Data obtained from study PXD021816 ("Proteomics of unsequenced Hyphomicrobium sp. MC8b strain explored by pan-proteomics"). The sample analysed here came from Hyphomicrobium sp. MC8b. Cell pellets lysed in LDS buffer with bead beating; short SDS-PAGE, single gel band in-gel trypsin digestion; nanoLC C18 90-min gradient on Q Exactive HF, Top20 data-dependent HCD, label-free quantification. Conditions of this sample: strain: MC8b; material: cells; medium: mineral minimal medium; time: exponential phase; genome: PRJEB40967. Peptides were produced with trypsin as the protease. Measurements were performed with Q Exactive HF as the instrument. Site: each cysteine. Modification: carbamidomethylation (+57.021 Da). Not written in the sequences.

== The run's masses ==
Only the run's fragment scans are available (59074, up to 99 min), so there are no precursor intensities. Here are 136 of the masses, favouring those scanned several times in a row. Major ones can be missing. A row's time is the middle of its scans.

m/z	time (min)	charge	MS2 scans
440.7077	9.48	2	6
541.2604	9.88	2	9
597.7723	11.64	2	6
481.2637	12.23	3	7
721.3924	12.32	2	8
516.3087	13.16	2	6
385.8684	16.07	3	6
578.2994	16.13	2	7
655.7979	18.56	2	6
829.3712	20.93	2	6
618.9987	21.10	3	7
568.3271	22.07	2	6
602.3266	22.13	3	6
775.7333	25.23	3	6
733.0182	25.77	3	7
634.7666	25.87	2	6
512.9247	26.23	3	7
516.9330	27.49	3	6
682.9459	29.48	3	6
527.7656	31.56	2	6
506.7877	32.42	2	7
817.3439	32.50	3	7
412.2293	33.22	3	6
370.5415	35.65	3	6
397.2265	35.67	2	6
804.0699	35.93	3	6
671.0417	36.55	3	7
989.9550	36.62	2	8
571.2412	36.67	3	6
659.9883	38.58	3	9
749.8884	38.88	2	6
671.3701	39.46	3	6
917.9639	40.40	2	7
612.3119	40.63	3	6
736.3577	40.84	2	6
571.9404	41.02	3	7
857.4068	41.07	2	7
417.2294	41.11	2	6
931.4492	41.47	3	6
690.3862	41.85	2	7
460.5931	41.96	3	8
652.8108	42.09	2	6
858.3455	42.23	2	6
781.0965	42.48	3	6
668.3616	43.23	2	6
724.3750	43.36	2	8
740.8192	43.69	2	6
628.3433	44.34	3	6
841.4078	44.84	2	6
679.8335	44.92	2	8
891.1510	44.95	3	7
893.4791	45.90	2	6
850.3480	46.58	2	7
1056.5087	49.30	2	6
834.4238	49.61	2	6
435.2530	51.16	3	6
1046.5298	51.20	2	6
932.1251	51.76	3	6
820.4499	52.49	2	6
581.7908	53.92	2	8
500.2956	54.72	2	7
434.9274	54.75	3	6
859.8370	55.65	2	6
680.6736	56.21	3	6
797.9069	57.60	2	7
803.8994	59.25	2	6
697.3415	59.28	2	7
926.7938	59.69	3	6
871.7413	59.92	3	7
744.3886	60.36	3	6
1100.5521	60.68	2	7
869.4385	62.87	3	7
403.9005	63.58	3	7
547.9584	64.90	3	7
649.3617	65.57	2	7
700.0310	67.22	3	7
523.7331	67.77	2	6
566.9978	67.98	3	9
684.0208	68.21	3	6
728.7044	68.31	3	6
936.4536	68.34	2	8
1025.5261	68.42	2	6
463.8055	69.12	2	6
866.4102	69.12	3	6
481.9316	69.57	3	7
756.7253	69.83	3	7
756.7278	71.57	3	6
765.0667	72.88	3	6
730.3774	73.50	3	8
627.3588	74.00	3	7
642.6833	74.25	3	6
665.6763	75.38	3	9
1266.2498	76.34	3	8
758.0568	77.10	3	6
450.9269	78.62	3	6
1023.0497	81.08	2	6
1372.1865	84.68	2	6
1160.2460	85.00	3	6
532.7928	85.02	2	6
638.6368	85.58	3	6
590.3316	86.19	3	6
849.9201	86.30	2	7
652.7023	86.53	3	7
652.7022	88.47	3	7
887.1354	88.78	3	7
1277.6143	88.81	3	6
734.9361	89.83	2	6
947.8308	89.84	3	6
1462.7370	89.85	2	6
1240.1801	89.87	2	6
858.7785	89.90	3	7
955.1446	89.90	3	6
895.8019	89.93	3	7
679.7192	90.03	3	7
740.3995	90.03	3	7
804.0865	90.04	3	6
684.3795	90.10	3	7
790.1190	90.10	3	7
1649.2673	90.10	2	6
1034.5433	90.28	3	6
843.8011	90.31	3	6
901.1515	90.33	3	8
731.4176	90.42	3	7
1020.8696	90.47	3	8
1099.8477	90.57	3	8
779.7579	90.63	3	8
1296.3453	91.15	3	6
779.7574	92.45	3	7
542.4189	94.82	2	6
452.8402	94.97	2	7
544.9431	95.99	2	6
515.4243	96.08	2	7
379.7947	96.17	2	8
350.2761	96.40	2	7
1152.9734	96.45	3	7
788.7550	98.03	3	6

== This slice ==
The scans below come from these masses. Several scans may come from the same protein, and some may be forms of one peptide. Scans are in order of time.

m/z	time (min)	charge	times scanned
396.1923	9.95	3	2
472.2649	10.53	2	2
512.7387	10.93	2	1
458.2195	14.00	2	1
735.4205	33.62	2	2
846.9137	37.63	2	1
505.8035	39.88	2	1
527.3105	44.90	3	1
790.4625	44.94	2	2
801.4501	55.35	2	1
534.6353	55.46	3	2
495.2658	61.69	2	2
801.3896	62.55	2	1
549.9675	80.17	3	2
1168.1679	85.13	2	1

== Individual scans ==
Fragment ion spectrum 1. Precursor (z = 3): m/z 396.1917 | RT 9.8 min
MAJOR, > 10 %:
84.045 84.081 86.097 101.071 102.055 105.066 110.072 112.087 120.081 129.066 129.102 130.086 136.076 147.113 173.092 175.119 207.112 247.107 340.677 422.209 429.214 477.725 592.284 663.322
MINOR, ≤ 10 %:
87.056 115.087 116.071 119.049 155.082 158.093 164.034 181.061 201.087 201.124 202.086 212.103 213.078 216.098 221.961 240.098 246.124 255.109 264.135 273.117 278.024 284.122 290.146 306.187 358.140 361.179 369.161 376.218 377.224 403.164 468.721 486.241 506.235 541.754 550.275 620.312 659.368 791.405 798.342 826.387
Best hit: SQQYAYRDR (very high)
Protein: Large ribosomal subunit protein bL20 (rplT, A0A1I7MUA9, Hyphomicrobium facile)
Ion assignments: imm Q-NH3 (84.045); imm Q (101.071); imm R-NH3 (112.087); imm Y (136.076); y1-NH3 (158.093); y1 (175.119); b2 (216.098); y2-NH3 (273.117); y2 (290.146); y5++ (340.677); y6++ (422.209); y7-NH3++ (477.725); y7++ (486.241); AYRD internal (506.235); y8-NH3++ (541.754); y4-NH3 (592.284); y5-NH3 (663.322); y6-NH3 (826.387)

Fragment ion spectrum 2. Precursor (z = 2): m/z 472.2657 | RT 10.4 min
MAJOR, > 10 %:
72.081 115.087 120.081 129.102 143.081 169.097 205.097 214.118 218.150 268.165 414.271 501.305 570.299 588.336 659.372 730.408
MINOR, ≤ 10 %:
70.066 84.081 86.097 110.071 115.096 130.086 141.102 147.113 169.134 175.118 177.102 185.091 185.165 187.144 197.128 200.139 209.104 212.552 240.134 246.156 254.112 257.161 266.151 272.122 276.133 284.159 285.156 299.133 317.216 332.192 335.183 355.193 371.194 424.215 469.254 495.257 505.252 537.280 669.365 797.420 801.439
Best hit: AAAAASSPVAK (very high)
Protein: Large ribosomal subunit protein bL20 (rplT, A0A1I7MUA9, Hyphomicrobium facile)
Ion assignments: imm P (70.066); imm V (72.081); imm K-NH3 (84.081); a2 (115.087); y1-H2O (129.102); y1-NH3 (130.086); b2 (143.081); y1 (147.113); PV-CO internal (169.134); SP internal (185.091); PV internal (197.128); y2-H2O (200.139); b3 (214.118); y2 (218.150); SSP-H2O internal (254.112); a4 (257.161); SPV-H2O internal (266.151); PVA internal (268.165); SSP internal (272.122); SPV internal (284.159); b4 (285.156); y3 (317.216); SSPV internal (371.194); y4 (414.271); y5 (501.305); y6 (588.336); y7 (659.372); y8 (730.408); b10 (797.420); y9 (801.439)

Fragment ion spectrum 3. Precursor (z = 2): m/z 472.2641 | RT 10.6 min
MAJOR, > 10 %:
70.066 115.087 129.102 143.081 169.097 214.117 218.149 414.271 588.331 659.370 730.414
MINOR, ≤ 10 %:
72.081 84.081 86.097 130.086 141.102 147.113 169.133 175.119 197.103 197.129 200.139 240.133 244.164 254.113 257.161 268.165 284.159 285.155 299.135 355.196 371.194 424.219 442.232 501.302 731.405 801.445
The same precursor as scan 2 and at about the same time. The peaks in common include scan 2's y1, y2, y4, y5, y6, y7, y8 and y9.
Best hit: AAAAASSPVAK (very high)
Protein: Large ribosomal subunit protein bL20 (rplT, A0A1I7MUA9, Hyphomicrobium facile)
Ion assignments: imm P (70.066); imm V (72.081); imm K-NH3 (84.081); a2 (115.087); y1-H2O (129.102); y1-NH3 (130.086); b2 (143.081); y1 (147.113); PV-CO internal (169.133); PV internal (197.129); y2-H2O (200.139); b3 (214.117); y2 (218.149); a4 (257.161); PVA internal (268.165); SPV internal (284.159); b4 (285.155); SPVA internal (355.196); SSPV internal (371.194); y4 (414.271); y5 (501.302); y6 (588.331); y7 (659.370); y8 (730.414); y9 (801.445)

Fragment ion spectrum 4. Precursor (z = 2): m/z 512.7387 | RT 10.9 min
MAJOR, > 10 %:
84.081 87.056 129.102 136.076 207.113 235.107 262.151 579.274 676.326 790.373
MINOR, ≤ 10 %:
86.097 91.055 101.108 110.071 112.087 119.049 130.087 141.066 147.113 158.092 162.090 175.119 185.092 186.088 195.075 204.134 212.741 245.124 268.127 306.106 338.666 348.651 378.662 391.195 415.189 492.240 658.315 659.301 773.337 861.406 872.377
Best hit: YANPSTESR (very high)
Protein: Ferrochelatase (hemH, A0A1I7MWB5, Hyphomicrobium facile)
Ion assignments: imm N (87.056); imm R-NH3 (112.087); imm Y (136.076); y1-NH3 (158.092); y1 (175.119); PS internal (185.092); AN internal (186.088); a2 (207.113); b2 (235.107); y2-NH3 (245.124); y2 (262.151); y6++ (338.666); y3 (391.195); y4 (492.240); y5 (579.274); y6-H2O (658.315); y6-NH3 (659.301); y6 (676.326); y7-NH3 (773.337); y7 (790.373); y8 (861.406)

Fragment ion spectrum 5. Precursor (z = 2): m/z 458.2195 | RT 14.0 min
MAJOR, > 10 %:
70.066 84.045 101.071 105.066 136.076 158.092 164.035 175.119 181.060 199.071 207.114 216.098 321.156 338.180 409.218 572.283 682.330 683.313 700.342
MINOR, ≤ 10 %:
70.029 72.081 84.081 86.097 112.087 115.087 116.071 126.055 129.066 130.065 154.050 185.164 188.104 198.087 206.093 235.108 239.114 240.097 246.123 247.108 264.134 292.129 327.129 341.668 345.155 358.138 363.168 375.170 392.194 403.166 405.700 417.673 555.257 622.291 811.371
Best hit: SQQYAYR (high)
Protein: Large ribosomal subunit protein bL20 (rplT, A0A1I7MUA9, Hyphomicrobium facile)
Ion assignments: imm Q-NH3 (84.045); imm Q (101.071); imm R-NH3 (112.087); imm Y (136.076); y1-NH3 (158.092); y1 (175.119); a2 (188.104); b2-H2O (198.087); b2-NH3 (199.071); YA-CO internal (207.114); b2 (216.098); YA internal (235.108); QY-CO internal (264.134); QY internal (292.129); y2-NH3 (321.156); b3-NH3 (327.129); y2 (338.180); QYA internal (363.168); y3-NH3 (392.194); y3 (409.218); y4-NH3 (555.257); y4 (572.283); y5-NH3 (683.313); y5 (700.342); y6-NH3 (811.371)

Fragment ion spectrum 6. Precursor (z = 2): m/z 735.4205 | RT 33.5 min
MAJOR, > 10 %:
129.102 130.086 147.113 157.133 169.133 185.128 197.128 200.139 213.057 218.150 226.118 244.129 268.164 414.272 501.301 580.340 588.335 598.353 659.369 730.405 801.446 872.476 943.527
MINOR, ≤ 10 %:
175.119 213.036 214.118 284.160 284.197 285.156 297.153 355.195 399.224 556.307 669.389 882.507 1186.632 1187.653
Relative to scan 2, the neutral mass is about 526.31 Da heavier. Recurring here: that scan's y1, y2, y4, y5, y6, y7, y8 and y9. Moved by the same mass: that scan's b2 to 669.389 (b7 here).
Best hit: ALVDKAAAAASSPVAK (very high)
Protein: Large ribosomal subunit protein bL20 (rplT, A0A1I7MUA9, Hyphomicrobium facile)
Ion assignments: y1-H2O (129.102); y1-NH3 (130.086); y1 (147.113); a2 (157.133); PV-CO internal (169.133); b2 (185.128); PV internal (197.128); y2-H2O (200.139); AAA internal (214.118); y2 (218.150); DK internal (244.129); PVA internal (268.164); SPV internal (284.160); b3 (284.197); AAAA internal (285.156); SPVA internal (355.195); b4 (399.224); y4 (414.272); y5 (501.301); b6-H2O (580.340); y6 (588.335); b6 (598.353); y7 (659.369); b7 (669.389); y8 (730.405); y9 (801.446); y10 (872.476); b10 (882.507); y11 (943.527); y13 (1186.632)

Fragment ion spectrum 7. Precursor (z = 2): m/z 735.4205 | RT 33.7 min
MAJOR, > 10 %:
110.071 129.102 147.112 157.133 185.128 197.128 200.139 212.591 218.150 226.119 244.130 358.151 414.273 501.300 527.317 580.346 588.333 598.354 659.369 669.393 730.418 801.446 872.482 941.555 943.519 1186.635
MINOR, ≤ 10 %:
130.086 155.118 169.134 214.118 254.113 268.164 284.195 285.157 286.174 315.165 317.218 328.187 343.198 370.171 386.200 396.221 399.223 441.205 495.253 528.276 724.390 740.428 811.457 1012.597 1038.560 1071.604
Same precursor as scan 6 and at about the same time. Shared peaks include scan 6's y5, y6, y7, y8, y9, y10, y11 and y13.
Best hit: ALVDKAAAAASSPVAK (very high)
Protein: Large ribosomal subunit protein bL20 (rplT, A0A1I7MUA9, Hyphomicrobium facile)
Ion assignments: y1-H2O (129.102); y1-NH3 (130.086); y1 (147.112); a2 (157.133); PV-CO internal (169.134); b2 (185.128); PV internal (197.128); y2-H2O (200.139); AAA internal (214.118); y2 (218.150); DK internal (244.130); PVA internal (268.164); b3 (284.195); AAAA internal (285.157); DKA internal (315.165); y3 (317.218); LVD internal (328.187); VDK internal (343.198); DKAA internal (386.200); b4 (399.223); y4 (414.273); y5 (501.300); b5 (527.317); b6-H2O (580.346); y6 (588.333); b6 (598.354); y7 (659.369); b7 (669.393); y8 (730.418); b8 (740.428); y9 (801.446); b9 (811.457); y10 (872.482); y11 (943.519); b12-H2O (1038.560); y12 (1071.604); y13 (1186.635)

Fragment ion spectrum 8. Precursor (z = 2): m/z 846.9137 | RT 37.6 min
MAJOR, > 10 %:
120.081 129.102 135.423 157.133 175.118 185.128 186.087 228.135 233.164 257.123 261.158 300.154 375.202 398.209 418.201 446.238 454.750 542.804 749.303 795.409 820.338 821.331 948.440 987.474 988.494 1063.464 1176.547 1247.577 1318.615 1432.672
Best hit: FLNAALDKASEDNER (very high)
Protein: Phosphatidylserine decarboxylase proenzyme (psd, A0A1I7NQ19, Hyphomicrobium facile)
Ion assignments: imm F (120.081); AL-CO internal (157.133); y1 (175.118); AL internal (185.128); NA internal (186.087); LN internal (228.135); a2 (233.164); NAA internal (257.123); b2 (261.158); ALD internal (300.154); b3 (375.202); y3 (418.201); b4 (446.238); y6 (749.303); y7 (820.338); y8 (948.440); y9 (1063.464); y10 (1176.547); y11 (1247.577); y12 (1318.615); y13 (1432.672)

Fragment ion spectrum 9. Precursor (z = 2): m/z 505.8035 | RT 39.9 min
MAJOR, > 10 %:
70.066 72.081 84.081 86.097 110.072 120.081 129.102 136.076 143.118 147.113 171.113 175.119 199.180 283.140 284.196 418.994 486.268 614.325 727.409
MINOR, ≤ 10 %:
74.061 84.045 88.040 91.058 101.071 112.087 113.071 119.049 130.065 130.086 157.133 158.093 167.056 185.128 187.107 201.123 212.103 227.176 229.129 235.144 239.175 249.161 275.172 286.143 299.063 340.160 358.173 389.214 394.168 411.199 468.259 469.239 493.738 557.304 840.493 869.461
Best hit: VALLGAPNAGK (very high)
Ion assignments: imm P (70.066); imm V (72.081); imm K-NH3 (84.081); imm L/I (86.097); y1-H2O (129.102); y1-NH3 (130.086); a2 (143.118); y1 (147.113); AL-CO internal (157.133); b2 (171.113); AL internal (185.128); y2-NH3 (187.107); LL-CO internal (199.180); PN internal (212.103); LL internal (227.176); y3 (275.172); APN internal (283.140); b3 (284.196); GAPN internal (340.160); y4 (389.214); y5-NH3 (469.239); y5 (486.268); y6 (557.304); y7 (614.325); y8 (727.409); y9 (840.493)

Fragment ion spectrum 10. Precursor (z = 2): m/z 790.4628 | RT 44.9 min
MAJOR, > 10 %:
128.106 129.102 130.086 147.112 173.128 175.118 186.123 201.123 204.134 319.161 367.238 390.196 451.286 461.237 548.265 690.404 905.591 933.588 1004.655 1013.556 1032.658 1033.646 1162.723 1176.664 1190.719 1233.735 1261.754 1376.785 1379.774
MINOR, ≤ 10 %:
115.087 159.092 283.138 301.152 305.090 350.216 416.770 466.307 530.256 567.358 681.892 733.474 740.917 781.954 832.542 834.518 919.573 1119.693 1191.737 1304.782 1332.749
Best hit: VTPLRPGLVVSAADGK (very high)
Protein: Phosphatidylserine decarboxylase proenzyme (psd, A0A1I7NQ19, Hyphomicrobium facile)
Ion assignments: y1-H2O (129.102); y1-NH3 (130.086); y1 (147.112); a2 (173.128); y2-H2O (186.123); b2 (201.123); y2 (204.134); y3-H2O (301.152); y3 (319.161); y4 (390.196); y5 (461.237); y6-H2O (530.256); y6 (548.265); b5 (567.358); y14-NH3++ (681.892); y14++ (690.404); y15++ (740.917); p-NH3++ (781.954); b8 (834.518); a9 (905.591); b9 (933.588); a10 (1004.655); y11 (1013.556); b10 (1032.658); b11 (1119.693); a12 (1162.723); b12 (1190.719); b13 (1261.754); b14 (1376.785); y14 (1379.774)

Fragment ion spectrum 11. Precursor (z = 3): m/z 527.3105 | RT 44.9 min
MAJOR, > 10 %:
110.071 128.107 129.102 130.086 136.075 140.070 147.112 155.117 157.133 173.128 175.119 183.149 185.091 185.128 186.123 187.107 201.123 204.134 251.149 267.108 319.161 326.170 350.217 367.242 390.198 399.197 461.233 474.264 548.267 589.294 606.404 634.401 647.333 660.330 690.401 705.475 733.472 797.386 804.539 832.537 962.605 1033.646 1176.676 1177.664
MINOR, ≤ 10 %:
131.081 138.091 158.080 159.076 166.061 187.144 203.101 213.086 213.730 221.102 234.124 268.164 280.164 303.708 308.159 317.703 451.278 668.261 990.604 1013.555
Same neutral mass as scan 10, in a different charge state and at about the same time. The peaks in common include that scan's y1, y2, y3, y4, y5, y6, y11 and y14++.
Best hit: VTPLRPGLVVSAADGK (very high)
Protein: Phosphatidylserine decarboxylase proenzyme (psd, A0A1I7NQ19, Hyphomicrobium facile)
Ion assignments: y1-H2O (129.102); y1-NH3 (130.086); y1 (147.112); a2 (173.128); y2-H2O (186.123); y2-NH3 (187.107); b2 (201.123); y2 (204.134); PGL internal (268.164); b3-H2O (280.164); y3 (319.161); PLR internal (367.242); y4 (390.198); y5 (461.233); y6 (548.267); PLRPGL internal (634.401); y7 (647.333); y14++ (690.401); y11 (1013.555)

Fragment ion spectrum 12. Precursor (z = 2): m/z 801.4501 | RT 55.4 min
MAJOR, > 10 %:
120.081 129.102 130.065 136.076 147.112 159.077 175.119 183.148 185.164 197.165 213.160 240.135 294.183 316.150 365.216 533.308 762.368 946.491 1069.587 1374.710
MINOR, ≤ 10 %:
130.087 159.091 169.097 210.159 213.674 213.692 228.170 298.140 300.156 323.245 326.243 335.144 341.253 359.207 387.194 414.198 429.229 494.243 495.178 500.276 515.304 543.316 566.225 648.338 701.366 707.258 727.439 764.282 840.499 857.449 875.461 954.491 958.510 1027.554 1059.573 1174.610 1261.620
Best hit: none found

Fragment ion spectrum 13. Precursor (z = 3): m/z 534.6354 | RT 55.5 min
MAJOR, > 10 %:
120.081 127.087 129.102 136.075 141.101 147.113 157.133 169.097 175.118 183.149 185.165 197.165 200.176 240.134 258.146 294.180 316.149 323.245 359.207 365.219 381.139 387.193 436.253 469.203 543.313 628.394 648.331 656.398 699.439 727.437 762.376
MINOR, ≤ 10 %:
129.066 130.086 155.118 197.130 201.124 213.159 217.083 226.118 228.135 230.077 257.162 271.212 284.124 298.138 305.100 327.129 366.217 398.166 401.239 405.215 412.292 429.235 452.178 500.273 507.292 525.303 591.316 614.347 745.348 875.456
Best hit: no peptide assigned

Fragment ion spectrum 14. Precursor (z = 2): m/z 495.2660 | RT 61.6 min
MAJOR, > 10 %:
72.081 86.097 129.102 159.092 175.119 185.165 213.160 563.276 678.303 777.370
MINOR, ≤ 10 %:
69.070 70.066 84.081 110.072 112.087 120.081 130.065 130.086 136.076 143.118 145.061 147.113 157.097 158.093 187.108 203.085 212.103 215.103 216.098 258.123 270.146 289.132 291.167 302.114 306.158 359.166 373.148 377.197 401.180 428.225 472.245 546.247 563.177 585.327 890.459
Best hit: IVVDWAMR (very high)
Protein: Ferrochelatase (hemH, A0A1I7MWB5, Hyphomicrobium facile)
Ion assignments: imm V (72.081); imm L/I (86.097); imm R-NH3 (112.087); y1-NH3 (158.093); imm W (159.092); y1 (175.119); a2 (185.165); VD-CO internal (187.108); AM internal (203.085); b2 (213.160); VD internal (215.103); WA internal (258.123); y2-NH3 (289.132); DW internal (302.114); y2 (306.158); DWA internal (373.148); y3 (377.197); VDW internal (401.180); y4-NH3 (546.247); y4 (563.276); y5 (678.303); y6 (777.370)

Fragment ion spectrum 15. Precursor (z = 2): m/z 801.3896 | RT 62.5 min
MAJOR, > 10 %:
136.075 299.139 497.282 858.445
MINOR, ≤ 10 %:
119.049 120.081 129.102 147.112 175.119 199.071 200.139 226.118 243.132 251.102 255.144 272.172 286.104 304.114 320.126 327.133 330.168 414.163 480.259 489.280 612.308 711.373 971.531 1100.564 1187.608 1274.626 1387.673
Best hit: unassigned

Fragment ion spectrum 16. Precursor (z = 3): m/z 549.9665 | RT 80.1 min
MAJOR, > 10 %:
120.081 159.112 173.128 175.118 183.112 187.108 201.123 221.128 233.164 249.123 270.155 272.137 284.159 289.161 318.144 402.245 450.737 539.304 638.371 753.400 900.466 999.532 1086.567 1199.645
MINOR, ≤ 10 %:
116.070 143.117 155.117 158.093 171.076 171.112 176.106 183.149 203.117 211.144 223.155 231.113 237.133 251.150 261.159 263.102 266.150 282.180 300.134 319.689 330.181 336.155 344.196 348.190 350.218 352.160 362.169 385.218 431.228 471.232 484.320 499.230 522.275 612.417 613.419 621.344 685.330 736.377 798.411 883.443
Best hit: ISTFLSVFDVHINR (very high)
Protein: Phosphatidylserine decarboxylase proenzyme (psd, A0A1I7NQ19, Hyphomicrobium facile)
Ion assignments: imm F (120.081); y1-NH3 (158.093); SV-CO internal (159.112); a2 (173.128); y1 (175.118); b2-H2O (183.112); SV internal (187.108); b2 (201.123); TF-CO internal (221.128); HI-CO internal (223.155); TF-H2O internal (231.113); FL-CO internal (233.164); VH internal (237.133); TF internal (249.123); HI internal (251.150); FL internal (261.159); FD internal (263.102); y4++ (270.155); y2-NH3 (272.137); b3-H2O (284.159); y2 (289.161); STF-H2O internal (318.144); y5++ (319.689); FLS-H2O internal (330.181); STF internal (336.155); FLS internal (348.190); VHI internal (350.218); DVH internal (352.160); VFD internal (362.169); y3-NH3 (385.218); y3 (402.245); b4-H2O (431.228); y7++ (450.737); FDVH internal (499.230); y4-NH3 (522.275); y4 (539.304); y5-NH3 (621.344); y5 (638.371); y6-NH3 (736.377); y6 (753.400); y7-NH3 (883.443); y7 (900.466); y8 (999.532); y9 (1086.567); y10 (1199.645)

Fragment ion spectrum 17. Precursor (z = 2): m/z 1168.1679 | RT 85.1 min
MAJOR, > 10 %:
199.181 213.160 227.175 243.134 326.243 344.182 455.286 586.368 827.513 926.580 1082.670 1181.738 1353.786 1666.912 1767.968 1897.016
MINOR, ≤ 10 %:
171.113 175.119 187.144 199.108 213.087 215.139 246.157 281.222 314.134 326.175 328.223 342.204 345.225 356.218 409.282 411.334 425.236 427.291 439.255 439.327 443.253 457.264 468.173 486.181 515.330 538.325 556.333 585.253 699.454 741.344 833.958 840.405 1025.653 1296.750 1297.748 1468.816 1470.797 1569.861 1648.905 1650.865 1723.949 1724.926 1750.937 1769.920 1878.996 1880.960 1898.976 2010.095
Best hit: LIVIETP[Oxidation]AEGDVGVVQIAGLVAR (low)
Protein: Phosphatidylserine decarboxylase proenzyme (psd, A0A1I7NQ19, Hyphomicrobium facile), if the peptide is right
Ion assignments: GL internal (171.113); y1 (175.119); a2 (199.181); IV internal (213.160); IE-CO internal (215.139); b2 (227.175); IE internal (243.134); y2 (246.157); P[Oxidation]AE internal (314.134); b3 (326.243); VIE internal (342.204); IET internal (344.182); y3 (345.225); a4 (411.334); b4 (439.327); VIET internal (443.253); IVIE internal (455.286); P[Oxidation]AEGD internal (486.181); y5 (515.330); P[Oxidation]AEGDV internal (585.253); y6 (586.368); y7 (699.454); y8 (827.513); y17++ (833.958); y9 (926.580); y10 (1025.653); y11 (1082.670); y12 (1181.738); y13 (1296.750); y13 13C (1297.748); y14 (1353.786); y17-H2O (1648.905); y17 (1666.912); y18-NH3 (1750.937); y18 (1767.968); y19-H2O (1878.996); y19 (1897.016); y20 (2010.095)

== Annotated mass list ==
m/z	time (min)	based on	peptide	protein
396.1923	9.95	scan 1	SQQYAYRDR	rplT
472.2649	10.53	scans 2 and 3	AAAAASSPVAK	rplT
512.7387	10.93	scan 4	YANPSTESR	hemH
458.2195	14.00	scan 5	SQQYAYR	rplT
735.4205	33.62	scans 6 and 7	ALVDKAAAAASSPVAK	rplT
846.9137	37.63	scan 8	FLNAALDKASEDNER	psd
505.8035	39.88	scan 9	VALLGAPNAGK	-
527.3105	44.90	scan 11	VTPLRPGLVVSAADGK	psd
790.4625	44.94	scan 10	VTPLRPGLVVSAADGK	psd
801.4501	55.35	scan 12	unlabelled	-
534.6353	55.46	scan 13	unlabelled	-
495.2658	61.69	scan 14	IVVDWAMR	hemH
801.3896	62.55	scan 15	unlabelled	-
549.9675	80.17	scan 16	ISTFLSVFDVHINR	psd
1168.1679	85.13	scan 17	LIVIETP[Oxidation]AEGDVGVVQIAGLVAR (only a guess)	psd, if the peptide is right

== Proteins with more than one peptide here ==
- Scans 1, 2, 3, 5, 6 and 7: 4 peptides of Large ribosomal subunit protein bL20 (rplT, A0A1I7MUA9, Hyphomicrobium facile). These scans cover residues 42-50 and 108-123 of its 133 residues.
- Scans 4 and 14: 2 peptides of Ferrochelatase (hemH, A0A1I7MWB5, Hyphomicrobium facile). These scans cover residues 122-138 of its 353 residues.
- Scans 8, 10, 11 and 16: 3 peptides of Phosphatidylserine decarboxylase proenzyme (psd, A0A1I7NQ19, Hyphomicrobium facile). These scans cover residues 64-79, 102-115 and 132-146 of its 237 residues. Scan 17 may belong here too.